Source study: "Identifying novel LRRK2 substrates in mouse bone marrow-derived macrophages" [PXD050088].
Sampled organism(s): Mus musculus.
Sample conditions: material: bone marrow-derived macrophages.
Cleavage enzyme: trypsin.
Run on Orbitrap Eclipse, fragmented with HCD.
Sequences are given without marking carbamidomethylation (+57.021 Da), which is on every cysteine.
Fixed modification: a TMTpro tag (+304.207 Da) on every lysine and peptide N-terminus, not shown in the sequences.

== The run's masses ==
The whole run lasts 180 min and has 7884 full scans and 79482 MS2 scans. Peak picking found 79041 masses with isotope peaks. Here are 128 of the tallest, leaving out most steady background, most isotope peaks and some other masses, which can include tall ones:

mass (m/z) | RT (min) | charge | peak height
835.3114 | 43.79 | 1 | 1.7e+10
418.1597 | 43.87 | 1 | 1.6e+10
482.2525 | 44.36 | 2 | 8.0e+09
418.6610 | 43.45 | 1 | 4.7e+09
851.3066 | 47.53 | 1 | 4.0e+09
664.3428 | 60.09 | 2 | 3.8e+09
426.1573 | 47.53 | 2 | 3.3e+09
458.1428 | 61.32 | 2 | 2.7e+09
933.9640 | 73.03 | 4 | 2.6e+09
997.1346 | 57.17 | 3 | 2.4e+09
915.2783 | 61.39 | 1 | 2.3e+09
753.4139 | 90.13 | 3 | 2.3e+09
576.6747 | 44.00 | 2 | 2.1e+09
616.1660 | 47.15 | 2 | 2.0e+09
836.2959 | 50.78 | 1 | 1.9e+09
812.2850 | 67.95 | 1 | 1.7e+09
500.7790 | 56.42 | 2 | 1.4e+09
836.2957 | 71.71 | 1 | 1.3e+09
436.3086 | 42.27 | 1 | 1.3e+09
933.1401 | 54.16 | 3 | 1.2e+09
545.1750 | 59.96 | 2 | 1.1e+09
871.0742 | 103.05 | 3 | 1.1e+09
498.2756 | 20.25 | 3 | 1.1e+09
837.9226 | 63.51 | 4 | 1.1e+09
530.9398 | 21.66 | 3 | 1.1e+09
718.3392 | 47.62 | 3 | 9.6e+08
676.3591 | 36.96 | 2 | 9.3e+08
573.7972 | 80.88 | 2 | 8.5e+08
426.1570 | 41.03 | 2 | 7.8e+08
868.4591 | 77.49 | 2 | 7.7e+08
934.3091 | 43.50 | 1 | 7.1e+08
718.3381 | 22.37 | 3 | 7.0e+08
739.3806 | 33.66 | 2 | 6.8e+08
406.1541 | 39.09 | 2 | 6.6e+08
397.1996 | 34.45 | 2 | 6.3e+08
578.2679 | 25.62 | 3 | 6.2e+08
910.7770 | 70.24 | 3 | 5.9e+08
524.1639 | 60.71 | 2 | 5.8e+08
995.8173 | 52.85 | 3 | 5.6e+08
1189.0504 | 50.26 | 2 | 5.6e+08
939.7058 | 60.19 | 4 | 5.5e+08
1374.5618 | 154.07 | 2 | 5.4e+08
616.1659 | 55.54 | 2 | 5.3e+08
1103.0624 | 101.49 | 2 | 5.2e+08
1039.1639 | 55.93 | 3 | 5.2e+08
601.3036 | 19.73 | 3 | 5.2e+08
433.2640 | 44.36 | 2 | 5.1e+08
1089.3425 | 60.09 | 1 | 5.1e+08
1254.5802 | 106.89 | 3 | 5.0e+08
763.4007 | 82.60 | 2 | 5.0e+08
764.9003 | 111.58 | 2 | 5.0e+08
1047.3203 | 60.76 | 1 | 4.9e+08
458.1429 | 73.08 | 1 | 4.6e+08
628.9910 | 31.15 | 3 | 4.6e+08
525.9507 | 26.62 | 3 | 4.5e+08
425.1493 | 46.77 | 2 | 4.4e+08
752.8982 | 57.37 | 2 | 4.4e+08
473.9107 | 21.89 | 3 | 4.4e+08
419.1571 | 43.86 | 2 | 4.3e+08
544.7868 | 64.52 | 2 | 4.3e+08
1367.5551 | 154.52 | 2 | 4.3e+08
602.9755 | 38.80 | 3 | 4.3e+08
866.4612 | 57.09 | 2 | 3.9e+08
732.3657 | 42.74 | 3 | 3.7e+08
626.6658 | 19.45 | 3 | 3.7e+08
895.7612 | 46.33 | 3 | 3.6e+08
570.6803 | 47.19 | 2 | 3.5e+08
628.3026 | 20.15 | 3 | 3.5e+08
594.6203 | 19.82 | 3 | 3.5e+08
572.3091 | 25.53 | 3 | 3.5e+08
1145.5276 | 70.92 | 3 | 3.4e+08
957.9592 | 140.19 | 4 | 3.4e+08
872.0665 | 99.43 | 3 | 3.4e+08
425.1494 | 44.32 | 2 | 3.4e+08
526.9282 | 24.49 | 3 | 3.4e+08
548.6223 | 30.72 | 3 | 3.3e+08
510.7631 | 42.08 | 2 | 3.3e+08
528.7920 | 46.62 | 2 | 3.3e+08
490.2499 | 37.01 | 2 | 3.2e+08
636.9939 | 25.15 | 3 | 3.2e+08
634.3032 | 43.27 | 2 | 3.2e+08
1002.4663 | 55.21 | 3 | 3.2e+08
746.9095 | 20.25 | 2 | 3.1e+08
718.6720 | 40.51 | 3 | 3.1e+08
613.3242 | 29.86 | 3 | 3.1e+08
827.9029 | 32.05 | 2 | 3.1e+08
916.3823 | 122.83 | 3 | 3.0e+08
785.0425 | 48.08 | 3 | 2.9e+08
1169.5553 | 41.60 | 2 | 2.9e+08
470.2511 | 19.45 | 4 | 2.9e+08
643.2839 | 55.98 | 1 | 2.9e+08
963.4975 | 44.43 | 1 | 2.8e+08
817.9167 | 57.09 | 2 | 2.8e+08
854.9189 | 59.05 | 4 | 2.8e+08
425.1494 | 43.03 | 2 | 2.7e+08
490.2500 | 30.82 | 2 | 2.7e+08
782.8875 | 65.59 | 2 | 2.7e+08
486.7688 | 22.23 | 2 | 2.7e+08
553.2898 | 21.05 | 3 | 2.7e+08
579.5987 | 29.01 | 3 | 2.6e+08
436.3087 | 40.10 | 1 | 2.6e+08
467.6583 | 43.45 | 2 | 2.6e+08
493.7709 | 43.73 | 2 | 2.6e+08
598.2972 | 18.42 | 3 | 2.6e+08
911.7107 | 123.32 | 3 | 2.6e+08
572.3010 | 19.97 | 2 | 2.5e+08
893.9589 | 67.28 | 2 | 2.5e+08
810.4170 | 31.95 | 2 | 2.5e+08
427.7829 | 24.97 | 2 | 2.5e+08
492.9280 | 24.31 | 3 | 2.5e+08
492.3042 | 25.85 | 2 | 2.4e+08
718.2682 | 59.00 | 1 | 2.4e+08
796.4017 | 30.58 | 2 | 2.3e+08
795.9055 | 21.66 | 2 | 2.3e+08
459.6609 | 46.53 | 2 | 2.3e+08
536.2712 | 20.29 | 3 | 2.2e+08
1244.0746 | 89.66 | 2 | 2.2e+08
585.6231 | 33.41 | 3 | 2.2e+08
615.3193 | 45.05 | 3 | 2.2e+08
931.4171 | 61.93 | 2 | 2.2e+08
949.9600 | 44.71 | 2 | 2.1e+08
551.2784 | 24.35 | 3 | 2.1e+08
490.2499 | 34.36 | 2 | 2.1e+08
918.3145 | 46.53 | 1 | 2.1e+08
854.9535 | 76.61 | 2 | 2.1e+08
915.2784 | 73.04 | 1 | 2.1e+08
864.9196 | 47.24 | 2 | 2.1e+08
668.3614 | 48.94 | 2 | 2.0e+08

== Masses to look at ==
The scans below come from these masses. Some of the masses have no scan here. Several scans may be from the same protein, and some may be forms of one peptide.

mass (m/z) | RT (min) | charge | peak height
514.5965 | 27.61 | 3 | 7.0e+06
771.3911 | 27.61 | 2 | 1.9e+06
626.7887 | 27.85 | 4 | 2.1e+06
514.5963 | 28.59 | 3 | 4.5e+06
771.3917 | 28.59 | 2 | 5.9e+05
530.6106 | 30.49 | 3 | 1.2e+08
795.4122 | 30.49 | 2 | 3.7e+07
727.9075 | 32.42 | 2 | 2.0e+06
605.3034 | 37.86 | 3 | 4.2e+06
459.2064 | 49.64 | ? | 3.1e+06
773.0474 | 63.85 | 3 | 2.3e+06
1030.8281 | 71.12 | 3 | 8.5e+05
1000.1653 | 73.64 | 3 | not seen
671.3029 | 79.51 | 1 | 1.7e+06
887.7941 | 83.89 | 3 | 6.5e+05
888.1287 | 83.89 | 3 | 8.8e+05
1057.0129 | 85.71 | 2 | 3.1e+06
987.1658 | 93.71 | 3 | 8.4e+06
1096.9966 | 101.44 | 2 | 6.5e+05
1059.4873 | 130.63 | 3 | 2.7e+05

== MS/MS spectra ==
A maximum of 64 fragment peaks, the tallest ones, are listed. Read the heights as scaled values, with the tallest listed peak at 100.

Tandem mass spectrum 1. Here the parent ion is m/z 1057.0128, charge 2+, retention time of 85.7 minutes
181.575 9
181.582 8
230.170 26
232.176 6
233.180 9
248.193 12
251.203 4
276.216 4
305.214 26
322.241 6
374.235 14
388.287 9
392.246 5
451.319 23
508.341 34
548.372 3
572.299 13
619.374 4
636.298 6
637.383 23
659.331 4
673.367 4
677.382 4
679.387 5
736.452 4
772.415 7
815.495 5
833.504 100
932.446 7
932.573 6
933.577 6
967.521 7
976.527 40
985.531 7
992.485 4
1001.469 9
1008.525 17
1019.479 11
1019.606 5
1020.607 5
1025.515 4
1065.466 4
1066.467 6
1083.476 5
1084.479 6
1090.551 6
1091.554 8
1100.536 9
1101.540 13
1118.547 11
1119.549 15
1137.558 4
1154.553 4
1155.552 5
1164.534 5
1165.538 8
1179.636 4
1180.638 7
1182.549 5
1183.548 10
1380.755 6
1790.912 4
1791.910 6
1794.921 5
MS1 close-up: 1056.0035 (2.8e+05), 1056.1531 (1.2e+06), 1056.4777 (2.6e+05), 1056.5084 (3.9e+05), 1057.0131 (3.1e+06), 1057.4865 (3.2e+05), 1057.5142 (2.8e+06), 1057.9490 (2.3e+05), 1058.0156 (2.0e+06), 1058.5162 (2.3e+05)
Marked peaks: 451.319 is y1, 508.341 is y2, 637.383 is y3, 736.452 is y4, 833.504 is y5, 932.573 is y6, 1019.606 is y7, 1179.636 is y8, 619.374 is y3-H2O, 815.495 is y5-H2O, 636.298 is b3-H3PO4, 1083.476 is b7-H3PO4, 1182.549 is b8-H3PO4, 305.214 is tag ion, 933.577 is y6 iso1, 1020.607 is y7 iso1, 1084.479 is b7-H3PO4 iso1
Ranked matches: {"S(ph)M(ox)DSLCSVPVEGK": "70%", "SM(ox)DS(ph)LCSVPVEGK": "25%"}
From: Rho GTPase-activating protein 31 (Arhgap31, A6X8Z5)

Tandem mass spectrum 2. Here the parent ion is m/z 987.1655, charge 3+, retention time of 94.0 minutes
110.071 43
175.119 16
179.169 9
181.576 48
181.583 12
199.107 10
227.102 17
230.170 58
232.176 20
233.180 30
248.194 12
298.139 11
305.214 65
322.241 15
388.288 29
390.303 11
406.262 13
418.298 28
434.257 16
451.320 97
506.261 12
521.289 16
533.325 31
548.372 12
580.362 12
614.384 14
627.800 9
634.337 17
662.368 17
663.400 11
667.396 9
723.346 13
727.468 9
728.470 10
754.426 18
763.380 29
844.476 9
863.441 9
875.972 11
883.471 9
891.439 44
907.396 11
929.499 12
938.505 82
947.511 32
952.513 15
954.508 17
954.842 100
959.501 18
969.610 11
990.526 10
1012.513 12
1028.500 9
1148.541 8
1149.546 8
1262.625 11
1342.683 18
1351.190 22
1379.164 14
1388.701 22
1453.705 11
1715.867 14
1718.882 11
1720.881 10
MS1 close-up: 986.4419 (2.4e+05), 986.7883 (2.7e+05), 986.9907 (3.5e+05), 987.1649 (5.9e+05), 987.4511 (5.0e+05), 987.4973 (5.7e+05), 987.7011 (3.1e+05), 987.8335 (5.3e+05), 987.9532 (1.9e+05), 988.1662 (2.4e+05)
Marked peaks: 451.320 is y1, 580.362 is y2, 667.396 is y3, 754.426 is y4, 883.471 is y5, 1012.513 is y6, 418.298 is b1, 533.325 is b2, 662.368 is b3, 844.476 is b5-H3PO4, 959.501 is b6-H3PO4, 875.972 is b10-H3PO4++, 390.303 is a1, 954.508 is prec-H3PO4+++, 663.400 is internal KET, 305.214 is tag ion
Ranked matches: {"IDEIS(ph)DKETEVEESSEK": "95%", "IDEISDKET(ph)EVEESSEK": "5%"}
From: Formin-binding protein 4 (Fnbp4, Q6ZQ03)

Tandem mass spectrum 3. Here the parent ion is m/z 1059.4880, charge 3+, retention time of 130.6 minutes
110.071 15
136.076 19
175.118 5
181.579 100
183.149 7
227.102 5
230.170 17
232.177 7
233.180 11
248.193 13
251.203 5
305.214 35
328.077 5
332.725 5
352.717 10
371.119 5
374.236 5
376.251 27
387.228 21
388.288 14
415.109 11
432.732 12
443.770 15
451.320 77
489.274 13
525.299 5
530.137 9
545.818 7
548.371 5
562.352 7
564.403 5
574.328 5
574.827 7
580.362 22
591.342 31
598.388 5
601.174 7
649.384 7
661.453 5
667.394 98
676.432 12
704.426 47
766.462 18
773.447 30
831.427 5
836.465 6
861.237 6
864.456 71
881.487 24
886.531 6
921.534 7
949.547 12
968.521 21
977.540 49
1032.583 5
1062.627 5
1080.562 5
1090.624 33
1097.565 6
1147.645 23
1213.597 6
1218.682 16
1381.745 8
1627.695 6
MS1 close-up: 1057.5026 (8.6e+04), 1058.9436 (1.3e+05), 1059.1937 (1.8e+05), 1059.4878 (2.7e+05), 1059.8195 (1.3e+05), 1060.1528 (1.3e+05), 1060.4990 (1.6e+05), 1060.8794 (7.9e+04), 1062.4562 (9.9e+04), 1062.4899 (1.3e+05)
Marked peaks: 451.320 is y1, 580.362 is y2, 667.394 is y3, 766.462 is y4, 881.487 is y5, 968.521 is y6, 1097.565 is y7, 376.251 is b1, 591.342 is b4, 704.426 is b5, 864.456 is b6, 977.540 is b7, 1090.624 is b8, 1147.645 is b9, 1218.682 is b10, 1381.745 is b11, 562.352 is y2-H2O, 649.384 is y3-H2O, 432.732 is y5-NH3++, 676.432 is a5, 836.465 is a6, 949.547 is a7, 1062.627 is a8, 136.076 is imm. Y, 305.214 is tag ion
Ranked matches: {"ATGGLCLLGAYADS(ph)DDDESDVSEK": "95%"}
From: Formin-binding protein 4 (Fnbp4, Q6ZQ03)

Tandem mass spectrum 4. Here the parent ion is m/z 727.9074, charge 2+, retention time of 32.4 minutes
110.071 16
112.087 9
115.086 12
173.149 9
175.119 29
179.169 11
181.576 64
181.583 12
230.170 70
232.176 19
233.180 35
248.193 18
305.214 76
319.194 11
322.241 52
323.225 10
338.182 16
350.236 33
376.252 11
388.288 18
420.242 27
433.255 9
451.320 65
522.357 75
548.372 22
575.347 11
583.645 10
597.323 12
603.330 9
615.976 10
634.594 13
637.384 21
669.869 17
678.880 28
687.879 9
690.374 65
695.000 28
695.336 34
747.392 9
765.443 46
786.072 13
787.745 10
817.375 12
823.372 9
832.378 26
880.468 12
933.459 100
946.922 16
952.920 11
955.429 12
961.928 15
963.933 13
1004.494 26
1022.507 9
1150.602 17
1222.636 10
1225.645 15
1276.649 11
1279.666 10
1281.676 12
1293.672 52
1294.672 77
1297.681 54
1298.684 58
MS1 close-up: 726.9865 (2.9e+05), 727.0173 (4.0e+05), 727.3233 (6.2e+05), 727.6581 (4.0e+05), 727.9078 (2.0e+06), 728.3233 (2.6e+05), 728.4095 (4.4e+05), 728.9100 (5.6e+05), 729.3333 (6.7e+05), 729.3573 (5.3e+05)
Marked peaks: 451.320 is y1, 522.357 is y2, 637.384 is y3, 765.443 is y4, 420.242 is b1, 690.374 is b4, 933.459 is b6, 1004.494 is b7, 305.214 is tag ion
Ranked matches: {"DAAQQDAK": "85%"}
From: Ubiquitin domain-containing protein UBFD1 (Ubfd1, Q78JW9)

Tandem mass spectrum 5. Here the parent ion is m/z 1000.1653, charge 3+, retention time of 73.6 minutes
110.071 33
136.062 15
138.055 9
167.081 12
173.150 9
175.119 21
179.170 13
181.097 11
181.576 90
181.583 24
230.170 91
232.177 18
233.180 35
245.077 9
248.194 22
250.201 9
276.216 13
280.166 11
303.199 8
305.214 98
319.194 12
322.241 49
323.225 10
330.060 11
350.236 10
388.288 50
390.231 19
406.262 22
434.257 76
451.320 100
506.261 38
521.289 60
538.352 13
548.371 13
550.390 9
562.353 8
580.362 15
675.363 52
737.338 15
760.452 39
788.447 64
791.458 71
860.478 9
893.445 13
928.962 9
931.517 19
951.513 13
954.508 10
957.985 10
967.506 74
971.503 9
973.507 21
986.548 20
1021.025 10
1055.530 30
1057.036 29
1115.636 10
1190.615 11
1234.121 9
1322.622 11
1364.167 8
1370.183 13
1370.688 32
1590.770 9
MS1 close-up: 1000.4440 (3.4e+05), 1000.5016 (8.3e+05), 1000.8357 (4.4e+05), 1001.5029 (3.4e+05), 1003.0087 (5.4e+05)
Marked peaks: 451.320 is y1, 580.362 is y2, 791.458 is y4, 434.257 is b1, 521.289 is b2, 675.363 is b4, 788.447 is b5, 986.548 is b7, 893.445 is b13++, 928.962 is b14++, 1021.025 is b16++, 562.353 is y2-H2O, 860.478 is y5-H3PO4, 931.517 is y6-H3PO4, 1115.636 is y8-H3PO4, 957.985 is y14-H3PO4++, 1057.036 is y16-H3PO4++, 1190.615 is y19-H3PO4++, 1055.530 is b17-H3PO4++, 406.262 is a1, 760.452 is a5, 967.506 is prec-H3PO4+++, 305.214 is tag ion
Ranked matches: {"ESPGIPTPCQREEAIAS(ph)PNEK": "99%"}
From: Rho GTPase-activating protein 31 (Arhgap31, A6X8Z5)

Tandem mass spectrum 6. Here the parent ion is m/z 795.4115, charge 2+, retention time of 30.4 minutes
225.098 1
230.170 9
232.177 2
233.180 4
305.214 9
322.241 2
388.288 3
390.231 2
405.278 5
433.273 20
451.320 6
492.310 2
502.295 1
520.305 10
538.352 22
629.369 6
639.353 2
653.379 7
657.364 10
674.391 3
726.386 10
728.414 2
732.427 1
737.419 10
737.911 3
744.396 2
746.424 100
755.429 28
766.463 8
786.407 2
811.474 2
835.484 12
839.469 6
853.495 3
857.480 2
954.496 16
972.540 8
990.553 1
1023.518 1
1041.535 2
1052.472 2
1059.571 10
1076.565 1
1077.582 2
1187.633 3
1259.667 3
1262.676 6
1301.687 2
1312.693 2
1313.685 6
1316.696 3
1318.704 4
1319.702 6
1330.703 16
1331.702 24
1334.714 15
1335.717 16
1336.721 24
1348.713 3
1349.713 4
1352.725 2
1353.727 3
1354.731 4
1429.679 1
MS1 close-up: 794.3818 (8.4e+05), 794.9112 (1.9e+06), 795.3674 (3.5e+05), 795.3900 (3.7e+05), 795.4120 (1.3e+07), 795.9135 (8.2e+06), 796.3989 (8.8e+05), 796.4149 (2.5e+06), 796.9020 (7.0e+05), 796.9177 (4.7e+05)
Marked peaks: 451.320 is y1, 538.352 is y2, 653.379 is y3, 766.463 is y4, 433.273 is b1, 520.305 is b2, 657.364 is b3, 1052.472 is b6, 835.484 is y5-H3PO4, 972.540 is y6-H3PO4, 1059.571 is y7-H3PO4, 502.295 is b2-H2O, 639.353 is b3-H2O, 726.386 is b4-H3PO4, 839.469 is b5-H3PO4, 954.496 is b6-H3PO4, 1041.535 is b7-H3PO4, 405.278 is a1, 492.310 is a2, 629.369 is a3, 746.424 is prec-H3PO4++, 786.407 is prec-H2O++, 225.098 is internal SH, 305.214 is tag ion
Ranked matches: {"QSHS(ph)LDSK": "95%"}
From: Rho GTPase-activating protein 31 (Arhgap31, A6X8Z5)

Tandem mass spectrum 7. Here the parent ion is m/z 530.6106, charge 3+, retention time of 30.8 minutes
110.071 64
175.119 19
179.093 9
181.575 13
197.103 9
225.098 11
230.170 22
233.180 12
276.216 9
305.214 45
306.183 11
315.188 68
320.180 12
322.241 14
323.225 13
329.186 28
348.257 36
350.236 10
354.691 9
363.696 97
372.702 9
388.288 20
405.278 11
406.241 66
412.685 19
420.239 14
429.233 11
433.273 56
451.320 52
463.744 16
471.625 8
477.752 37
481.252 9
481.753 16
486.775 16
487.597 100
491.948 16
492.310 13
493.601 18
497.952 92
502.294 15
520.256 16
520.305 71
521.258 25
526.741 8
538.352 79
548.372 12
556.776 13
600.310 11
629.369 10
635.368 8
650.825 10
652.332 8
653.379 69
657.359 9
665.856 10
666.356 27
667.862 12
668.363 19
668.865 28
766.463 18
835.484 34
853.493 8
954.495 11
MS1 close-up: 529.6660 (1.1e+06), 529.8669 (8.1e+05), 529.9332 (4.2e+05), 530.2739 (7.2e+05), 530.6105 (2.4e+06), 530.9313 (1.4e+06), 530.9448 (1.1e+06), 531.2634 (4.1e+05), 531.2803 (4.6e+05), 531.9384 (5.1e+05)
The same neutral mass as scan 6, at another charge and at about the same time. Shared peaks include that scan's b1, b2, b3, y1, y2, y3 and y4.
Marked peaks: 451.320 is y1, 538.352 is y2, 653.379 is y3, 766.463 is y4, 433.273 is b1, 520.305 is b2, 657.359 is b3, 329.186 is b3++, 412.685 is b4++, 526.741 is b6++, 635.368 is y3-H2O, 835.484 is y5-H3PO4, 486.775 is y6-H3PO4++, 502.294 is b2-H2O, 320.180 is b3-H2O++, 363.696 is b4-H3PO4++, 420.239 is b5-H3PO4++, 954.495 is b6-H3PO4, 477.752 is b6-H3PO4++, 405.278 is a1, 492.310 is a2, 629.369 is a3, 497.952 is prec-H3PO4+++, 197.103 is internal SH-CO, 225.098 is internal SH, 110.071 is imm. H, 305.214 is tag ion
Ranked matches: {"QSHS(ph)LDSK": "99%"}
From: Rho GTPase-activating protein 31 (Arhgap31, A6X8Z5)

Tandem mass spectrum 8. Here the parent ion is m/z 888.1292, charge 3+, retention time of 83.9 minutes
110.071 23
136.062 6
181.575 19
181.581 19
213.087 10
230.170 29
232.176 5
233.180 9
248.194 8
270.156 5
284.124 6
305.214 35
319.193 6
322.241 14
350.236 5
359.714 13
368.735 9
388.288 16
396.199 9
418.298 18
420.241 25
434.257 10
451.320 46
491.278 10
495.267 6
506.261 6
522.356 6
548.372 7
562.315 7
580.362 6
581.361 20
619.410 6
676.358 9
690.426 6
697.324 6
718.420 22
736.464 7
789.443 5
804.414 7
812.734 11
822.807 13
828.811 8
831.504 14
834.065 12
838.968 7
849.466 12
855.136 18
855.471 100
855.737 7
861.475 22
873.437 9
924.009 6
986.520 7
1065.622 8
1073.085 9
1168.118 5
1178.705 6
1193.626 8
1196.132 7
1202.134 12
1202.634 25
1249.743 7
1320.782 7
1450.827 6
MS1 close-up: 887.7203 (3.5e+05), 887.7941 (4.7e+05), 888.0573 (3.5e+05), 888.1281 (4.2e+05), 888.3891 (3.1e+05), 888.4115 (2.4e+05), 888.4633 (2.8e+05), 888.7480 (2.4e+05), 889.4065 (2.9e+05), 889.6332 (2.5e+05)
Marked peaks: 451.320 is y1, 580.362 is y2, 736.464 is y3, 368.735 is y3++, 1065.622 is y6, 1178.705 is y7, 1249.743 is y8, 1320.782 is y9, 789.443 is y11++, 420.241 is b1, 491.278 is b2, 562.315 is b3, 676.358 is b4, 804.414 is b5, 873.437 is b6-H3PO4, 986.520 is b7-H3PO4, 855.136 is prec-H3PO4+++, 305.214 is tag ion, 581.361 is y2 iso1, 855.471 is prec-H3PO4+++ iso1
Ranked matches: {"DAANQS(ph)IQEAAILTDREK picked at isotope +1": "99%"}
From: Rho GTPase-activating protein 31 (Arhgap31, A6X8Z5)

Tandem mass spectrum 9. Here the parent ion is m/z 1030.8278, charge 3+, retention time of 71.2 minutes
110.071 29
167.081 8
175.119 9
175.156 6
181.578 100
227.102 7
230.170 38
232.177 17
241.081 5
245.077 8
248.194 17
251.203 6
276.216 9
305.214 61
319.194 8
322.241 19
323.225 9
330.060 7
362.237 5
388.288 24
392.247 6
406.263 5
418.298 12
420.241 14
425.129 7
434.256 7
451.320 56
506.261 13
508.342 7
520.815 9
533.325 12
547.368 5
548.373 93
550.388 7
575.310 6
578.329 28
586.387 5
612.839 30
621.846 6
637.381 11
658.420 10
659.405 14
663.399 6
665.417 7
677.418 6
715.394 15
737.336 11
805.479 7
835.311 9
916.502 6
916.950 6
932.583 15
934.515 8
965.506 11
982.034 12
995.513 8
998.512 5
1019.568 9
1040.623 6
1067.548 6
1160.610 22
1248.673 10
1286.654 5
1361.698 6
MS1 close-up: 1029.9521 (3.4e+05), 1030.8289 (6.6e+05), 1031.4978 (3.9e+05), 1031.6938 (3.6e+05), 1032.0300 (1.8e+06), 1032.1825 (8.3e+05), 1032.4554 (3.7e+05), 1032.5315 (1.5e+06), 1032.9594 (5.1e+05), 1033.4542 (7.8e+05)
Marked peaks: 451.320 is y1, 548.373 is y2, 805.479 is y4, 934.515 is y5, 1160.610 is y7, 392.247 is b1, 1040.623 is b4, 520.815 is b4++, 578.329 is b5++, 658.420 is y3-H2O, 659.405 is y3-NH3, 916.502 is y5-H2O, 1286.654 is y9-H3PO4, 612.839 is b6-H3PO4++, 916.950 is b12-H3PO4++, 305.214 is tag ion
Ranked matches: {"STKDDS(ph)PSSLGS(ph)PEEEQPK": "70%", "STKDDS(ph)PSS(ph)LGSPEEEQPK": "10%", "STKDDS(ph)PS(ph)SLGSPEEEQPK": "5%", "STKDDSPS(ph)SLGS(ph)PEEEQPK": "5%"}
From: Rho GTPase-activating protein 31 (Arhgap31, A6X8Z5)

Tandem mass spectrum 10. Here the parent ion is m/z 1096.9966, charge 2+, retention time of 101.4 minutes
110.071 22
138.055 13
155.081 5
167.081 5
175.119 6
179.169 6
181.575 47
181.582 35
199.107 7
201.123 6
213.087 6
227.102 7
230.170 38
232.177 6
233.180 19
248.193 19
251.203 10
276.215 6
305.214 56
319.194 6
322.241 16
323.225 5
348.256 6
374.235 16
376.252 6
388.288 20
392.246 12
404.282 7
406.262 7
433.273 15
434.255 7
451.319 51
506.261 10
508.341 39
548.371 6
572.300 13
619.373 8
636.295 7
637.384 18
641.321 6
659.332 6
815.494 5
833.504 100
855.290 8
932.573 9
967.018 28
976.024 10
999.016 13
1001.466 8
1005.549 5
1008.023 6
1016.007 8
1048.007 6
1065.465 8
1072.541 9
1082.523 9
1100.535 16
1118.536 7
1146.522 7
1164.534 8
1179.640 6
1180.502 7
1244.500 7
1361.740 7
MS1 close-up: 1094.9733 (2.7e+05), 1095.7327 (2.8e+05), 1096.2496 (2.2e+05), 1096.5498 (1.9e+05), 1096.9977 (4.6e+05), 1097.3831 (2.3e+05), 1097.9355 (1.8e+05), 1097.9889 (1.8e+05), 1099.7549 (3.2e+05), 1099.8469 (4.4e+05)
Marked peaks: 451.319 is y1, 508.341 is y2, 637.384 is y3, 833.504 is y5, 932.573 is y6, 1179.640 is y8, 619.373 is y3-H2O, 815.494 is y5-H2O, 1361.740 is y10-H3PO4, 636.295 is b3-H3PO4, 1048.007 is prec-H3PO4++, 305.214 is tag ion
Ranked matches: {"S(ph)M(ox)DS(ph)LCSVPVEGK": "95%"}
From: Rho GTPase-activating protein 31 (Arhgap31, A6X8Z5)

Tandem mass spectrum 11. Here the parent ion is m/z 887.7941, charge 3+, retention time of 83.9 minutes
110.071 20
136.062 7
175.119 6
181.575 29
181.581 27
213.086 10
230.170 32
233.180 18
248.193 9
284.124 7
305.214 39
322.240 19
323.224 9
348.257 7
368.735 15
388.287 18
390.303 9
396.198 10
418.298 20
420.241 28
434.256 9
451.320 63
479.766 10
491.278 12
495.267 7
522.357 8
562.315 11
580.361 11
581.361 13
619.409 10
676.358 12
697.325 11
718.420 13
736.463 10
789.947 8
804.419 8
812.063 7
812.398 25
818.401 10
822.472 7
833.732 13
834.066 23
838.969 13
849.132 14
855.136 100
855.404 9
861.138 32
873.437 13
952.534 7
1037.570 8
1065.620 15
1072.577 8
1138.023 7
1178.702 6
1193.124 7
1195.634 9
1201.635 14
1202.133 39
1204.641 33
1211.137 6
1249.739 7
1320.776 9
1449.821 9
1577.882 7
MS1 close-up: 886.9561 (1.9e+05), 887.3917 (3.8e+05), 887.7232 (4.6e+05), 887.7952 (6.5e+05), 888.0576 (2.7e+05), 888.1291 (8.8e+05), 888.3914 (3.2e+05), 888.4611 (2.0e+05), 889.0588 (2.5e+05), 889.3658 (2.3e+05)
Marked peaks: 451.320 is y1, 580.361 is y2, 736.463 is y3, 368.735 is y3++, 952.534 is y5, 1065.620 is y6, 1178.702 is y7, 1249.739 is y8, 1320.776 is y9, 1449.821 is y10, 1577.882 is y11, 420.241 is b1, 491.278 is b2, 562.315 is b3, 676.358 is b4, 804.419 is b5, 1072.577 is y17-H3PO4++, 873.437 is b6-H3PO4, 855.136 is prec-H3PO4+++, 305.214 is tag ion
Ranked matches: {"DAANQS(ph)IQEAAILTDREK": "99%"}
From: Rho GTPase-activating protein 31 (Arhgap31, A6X8Z5)

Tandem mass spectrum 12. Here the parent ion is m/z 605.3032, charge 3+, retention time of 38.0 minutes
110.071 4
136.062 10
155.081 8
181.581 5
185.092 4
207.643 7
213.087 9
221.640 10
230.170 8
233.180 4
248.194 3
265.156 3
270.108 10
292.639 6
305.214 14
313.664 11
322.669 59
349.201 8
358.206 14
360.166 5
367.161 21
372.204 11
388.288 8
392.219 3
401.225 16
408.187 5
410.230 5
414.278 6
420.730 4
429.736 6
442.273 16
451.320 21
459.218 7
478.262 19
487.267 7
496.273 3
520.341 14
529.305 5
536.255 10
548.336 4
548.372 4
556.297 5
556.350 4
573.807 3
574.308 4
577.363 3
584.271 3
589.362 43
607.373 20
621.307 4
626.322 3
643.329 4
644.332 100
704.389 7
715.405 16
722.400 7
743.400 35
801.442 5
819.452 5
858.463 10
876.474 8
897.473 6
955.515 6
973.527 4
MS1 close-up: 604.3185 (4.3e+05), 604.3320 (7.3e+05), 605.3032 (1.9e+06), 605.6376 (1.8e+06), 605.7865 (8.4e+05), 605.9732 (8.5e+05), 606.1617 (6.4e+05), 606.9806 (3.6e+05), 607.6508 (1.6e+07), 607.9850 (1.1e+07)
Marked peaks: 451.320 is y1, 459.218 is y5++, 536.255 is y7++, 442.273 is b1, 221.640 is b1++, 529.305 is b2, 265.156 is b2++, 644.332 is b3, 322.669 is b3++, 743.400 is b4, 372.204 is b4++, 420.730 is b5++, 897.473 is b6, 520.341 is y2-H3PO4, 607.373 is y3-H3PO4, 722.400 is y4-H3PO4, 819.452 is y5-H3PO4, 410.230 is y5-H3PO4++, 876.474 is y6-H3PO4, 973.527 is y7-H3PO4, 487.267 is y7-H3PO4++, 626.322 is b3-H2O, 313.664 is b3-H2O++, 414.278 is a1, 715.405 is a4, 155.081 is internal PG, 185.092 is internal PD-CO, 213.087 is internal PD, 270.108 is internal GPD, 367.161 is internal PGPD, 110.071 is imm. H, 305.214 is tag ion
Ranked matches: {"HSDVPGPDSS(ph)K": "95%"}
From: Rho GTPase-activating protein 31 (Arhgap31, A6X8Z5)

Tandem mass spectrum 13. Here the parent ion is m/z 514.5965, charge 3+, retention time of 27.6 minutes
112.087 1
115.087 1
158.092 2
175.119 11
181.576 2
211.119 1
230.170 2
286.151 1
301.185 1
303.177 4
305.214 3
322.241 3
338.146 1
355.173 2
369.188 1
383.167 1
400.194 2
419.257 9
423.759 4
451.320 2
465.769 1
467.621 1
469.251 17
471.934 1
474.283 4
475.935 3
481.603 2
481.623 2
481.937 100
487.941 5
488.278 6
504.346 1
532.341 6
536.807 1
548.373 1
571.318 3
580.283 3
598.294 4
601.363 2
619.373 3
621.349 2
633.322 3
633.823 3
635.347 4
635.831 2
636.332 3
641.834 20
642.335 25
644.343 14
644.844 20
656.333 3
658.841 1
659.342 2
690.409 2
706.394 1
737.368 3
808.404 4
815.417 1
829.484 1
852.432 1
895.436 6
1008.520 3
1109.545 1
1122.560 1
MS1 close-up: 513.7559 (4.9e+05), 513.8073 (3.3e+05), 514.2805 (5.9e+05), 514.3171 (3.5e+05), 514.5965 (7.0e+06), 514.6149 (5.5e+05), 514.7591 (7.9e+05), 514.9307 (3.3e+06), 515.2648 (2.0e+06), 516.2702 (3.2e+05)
Marked peaks: 175.119 is y1, 303.177 is y2, 419.257 is b1, 532.341 is b2, 619.373 is b3, 690.409 is b4, 423.759 is b5++, 488.278 is b6++, 536.807 is b7++, 158.092 is y1-NH3, 286.151 is y2-NH3, 469.251 is y4-H3PO4, 598.294 is y5-H3PO4, 601.363 is b3-H2O, 829.484 is b5-NH3, 571.318 is b8-H3PO4++, 635.347 is b9-H3PO4++, 504.346 is a2, 481.937 is prec-H3PO4+++, 112.087 is imm. R-NH3, 305.214 is tag ion
Ranked matches: {"NLSAREPS(ph)QR": "99%"}
From: Receptor-interacting serine/threonine-protein kinase 3 (Ripk3, Q9QZL0)

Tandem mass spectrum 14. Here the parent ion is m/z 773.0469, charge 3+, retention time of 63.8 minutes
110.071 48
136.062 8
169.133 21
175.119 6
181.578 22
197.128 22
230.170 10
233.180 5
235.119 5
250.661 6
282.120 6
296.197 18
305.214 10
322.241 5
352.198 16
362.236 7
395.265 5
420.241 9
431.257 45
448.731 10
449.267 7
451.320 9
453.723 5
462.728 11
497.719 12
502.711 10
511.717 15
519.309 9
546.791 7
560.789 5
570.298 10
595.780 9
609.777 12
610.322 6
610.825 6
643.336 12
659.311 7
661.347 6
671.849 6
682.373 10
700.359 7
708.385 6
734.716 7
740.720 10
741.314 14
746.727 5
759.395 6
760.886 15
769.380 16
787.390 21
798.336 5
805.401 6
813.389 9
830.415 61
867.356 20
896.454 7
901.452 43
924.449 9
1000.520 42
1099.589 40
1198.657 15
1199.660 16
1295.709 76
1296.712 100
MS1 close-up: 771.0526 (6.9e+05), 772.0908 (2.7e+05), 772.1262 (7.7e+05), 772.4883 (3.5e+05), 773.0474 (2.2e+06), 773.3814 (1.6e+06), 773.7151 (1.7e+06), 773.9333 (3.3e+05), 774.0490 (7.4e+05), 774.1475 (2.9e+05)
Marked peaks: 175.119 is y1, 570.298 is y6, 830.415 is y8, 901.452 is y9, 1000.520 is y10, 1099.589 is y11, 1198.657 is y12, 1295.709 is y13, 362.236 is b1, 741.314 is b4, 798.336 is b5, 511.717 is b7++, 609.777 is b9++, 659.311 is b10++, 352.198 is y3-NH3, 813.389 is y8-NH3, 431.257 is b2-H3PO4, 643.336 is b4-H3PO4, 700.359 is b5-H3PO4, 787.390 is b6-H3PO4, 867.356 is b6-H2O, 924.449 is b7-H3PO4, 462.728 is b7-H3PO4++, 502.711 is b7-H2O++, 560.789 is b9-H3PO4++, 610.322 is b10-H3PO4++, 169.133 is internal PV-CO, 197.128 is internal PV, 235.119 is internal HP, 282.120 is internal GSH, 296.197 is internal PVV, 395.265 is internal PVVV, 110.071 is imm. H, 305.214 is tag ion, 610.825 is b10-H3PO4++ iso1, 1199.660 is y12 iso1, 1296.712 is y13 iso1
Ranked matches: {"GS(ph)PDGSHPVVVAPYSGGPPR": "99%"}
From: Krueppel-like factor 4 (Klf4, Q60793)

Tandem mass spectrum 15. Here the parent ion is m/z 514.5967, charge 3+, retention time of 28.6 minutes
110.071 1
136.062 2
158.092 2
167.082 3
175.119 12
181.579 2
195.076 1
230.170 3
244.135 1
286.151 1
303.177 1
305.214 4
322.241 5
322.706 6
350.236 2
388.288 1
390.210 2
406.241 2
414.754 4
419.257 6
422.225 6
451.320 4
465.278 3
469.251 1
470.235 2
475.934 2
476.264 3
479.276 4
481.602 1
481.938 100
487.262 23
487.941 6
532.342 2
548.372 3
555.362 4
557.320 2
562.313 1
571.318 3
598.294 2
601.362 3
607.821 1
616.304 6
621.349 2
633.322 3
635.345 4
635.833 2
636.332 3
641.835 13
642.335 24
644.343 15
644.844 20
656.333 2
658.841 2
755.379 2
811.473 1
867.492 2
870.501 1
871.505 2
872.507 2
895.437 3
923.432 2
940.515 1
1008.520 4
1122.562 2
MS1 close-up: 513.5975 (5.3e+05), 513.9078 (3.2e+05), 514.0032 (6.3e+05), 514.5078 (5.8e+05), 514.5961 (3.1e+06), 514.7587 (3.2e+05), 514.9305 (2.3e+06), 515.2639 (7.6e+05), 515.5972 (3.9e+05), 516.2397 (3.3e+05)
The same precursor as scan 13. A modification may sit on another residue here, which would move the fragments between the two sites. Recurring here: scan 13's b1, b2, y1 and y2.
Marked peaks: 175.119 is y1, 303.177 is y2, 390.210 is y3, 487.262 is y4, 244.135 is y4++, 616.304 is y5, 422.225 is y7++, 419.257 is b1, 532.342 is b2, 158.092 is y1-NH3, 286.151 is y2-NH3, 469.251 is y4-H2O, 470.235 is y4-NH3, 598.294 is y5-H2O, 755.379 is y6-NH3, 601.362 is b3-H3PO4, 414.754 is b5-H3PO4++, 479.276 is b6-H3PO4++, 571.318 is b8-H3PO4++, 635.345 is b9-H3PO4++, 481.938 is prec-H3PO4+++, 305.214 is tag ion
Ranked matches: {"NLS(ph)AREPSQR": "99%"}
From: Receptor-interacting serine/threonine-protein kinase 3 (Ripk3, Q9QZL0)

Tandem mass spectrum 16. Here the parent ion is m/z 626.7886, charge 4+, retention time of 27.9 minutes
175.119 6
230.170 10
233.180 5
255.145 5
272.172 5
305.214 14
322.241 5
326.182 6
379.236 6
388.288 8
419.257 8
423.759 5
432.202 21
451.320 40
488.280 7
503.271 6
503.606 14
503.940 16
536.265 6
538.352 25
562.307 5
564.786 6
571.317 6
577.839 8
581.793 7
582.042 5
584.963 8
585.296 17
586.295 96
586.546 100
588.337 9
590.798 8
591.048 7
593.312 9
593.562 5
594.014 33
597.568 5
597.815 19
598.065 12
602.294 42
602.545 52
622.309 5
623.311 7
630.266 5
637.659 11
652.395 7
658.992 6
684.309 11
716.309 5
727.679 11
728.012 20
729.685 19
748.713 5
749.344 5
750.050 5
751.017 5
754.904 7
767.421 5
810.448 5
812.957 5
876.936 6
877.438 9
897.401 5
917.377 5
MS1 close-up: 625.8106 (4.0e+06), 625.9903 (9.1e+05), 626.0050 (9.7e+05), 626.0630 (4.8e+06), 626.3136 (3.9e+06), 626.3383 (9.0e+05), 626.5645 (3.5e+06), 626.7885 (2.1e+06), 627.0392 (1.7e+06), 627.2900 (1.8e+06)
Compared with scan 13, the neutral mass is about 962.36 Da heavier. Recurring here: that scan's b1, b5++, b6++ and y1.
Marked peaks: 175.119 is y1, 272.172 is y2, 432.202 is y3, 419.257 is b1, 423.759 is b5++, 488.280 is b6++, 255.145 is y2-NH3, 630.266 is y5-CH4SO, 917.377 is y8-CH4SO, 716.309 is y12-H3PO4++, 571.317 is b8-H3PO4++, 602.294 is prec-H3PO4++++, 305.214 is tag ion, 602.545 is prec-H3PO4++++ iso1
Ranked matches: {"NLSAREPS(ph)QRGTEM(ox)DCPR": "75%", "NLSAREPSQRGT(ph)EM(ox)DCPR": "10%"}
From: Receptor-interacting serine/threonine-protein kinase 3 (Ripk3, Q9QZL0)

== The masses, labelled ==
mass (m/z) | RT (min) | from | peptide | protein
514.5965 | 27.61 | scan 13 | NLSAREPS(ph)QR | Ripk3
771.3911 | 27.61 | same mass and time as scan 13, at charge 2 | NLSAREPS(ph)QR | Ripk3
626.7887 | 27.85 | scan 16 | NLSAREPS(ph)QRGTEM(ox)DCPR (site uncertain) | Ripk3
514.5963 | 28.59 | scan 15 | NLS(ph)AREPSQR | Ripk3
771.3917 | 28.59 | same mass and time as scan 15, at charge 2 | NLS(ph)AREPSQR | Ripk3
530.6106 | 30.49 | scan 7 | QSHS(ph)LDSK | Arhgap31
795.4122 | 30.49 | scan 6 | QSHS(ph)LDSK | Arhgap31
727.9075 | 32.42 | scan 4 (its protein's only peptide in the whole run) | DAAQQDAK | Ubfd1 (rests on one peptide)
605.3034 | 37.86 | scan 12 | HSDVPGPDSS(ph)K | Arhgap31
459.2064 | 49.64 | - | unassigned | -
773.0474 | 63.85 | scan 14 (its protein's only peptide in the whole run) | GS(ph)PDGSHPVVVAPYSGGPPR | Klf4 (rests on one peptide)
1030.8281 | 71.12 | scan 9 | STKDDS(ph)PSSLGS(ph)PEEEQPK (site uncertain) | Arhgap31
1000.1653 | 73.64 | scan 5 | ESPGIPTPCQREEAIAS(ph)PNEK | Arhgap31
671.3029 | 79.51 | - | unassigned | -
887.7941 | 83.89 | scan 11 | DAANQS(ph)IQEAAILTDREK | Arhgap31
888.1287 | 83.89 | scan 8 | DAANQS(ph)IQEAAILTDREK picked at isotope +1 | Arhgap31
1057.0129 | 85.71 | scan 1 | S(ph)M(ox)DSLCSVPVEGK (site uncertain) | Arhgap31
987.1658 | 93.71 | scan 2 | IDEIS(ph)DKETEVEESSEK (site uncertain) | Fnbp4
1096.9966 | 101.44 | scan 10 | S(ph)M(ox)DS(ph)LCSVPVEGK | Arhgap31
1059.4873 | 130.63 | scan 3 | ATGGLCLLGAYADS(ph)DDDESDVSEK | Fnbp4

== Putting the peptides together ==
- Scans 1, 5, 6, 7, 8, 9, 10, 11 and 12: 6 peptides of Rho GTPase-activating protein 31 (Arhgap31, A6X8Z5). These scans cover residues 343-355, 699-716, 813-833, 938-945, 1046-1056 and 1231-1249 of its 1425 residues.
- Scans 2 and 3: 2 peptides of Formin-binding protein 4 (Fnbp4, Q6ZQ03). These scans cover residues 107-130 and 503-519 of its 1031 residues.
- Scans 13, 15 and 16: 2 peptides of Receptor-interacting serine/threonine-protein kinase 3 (Ripk3, Q9QZL0). These scans cover residues 319-336 of its 486 residues.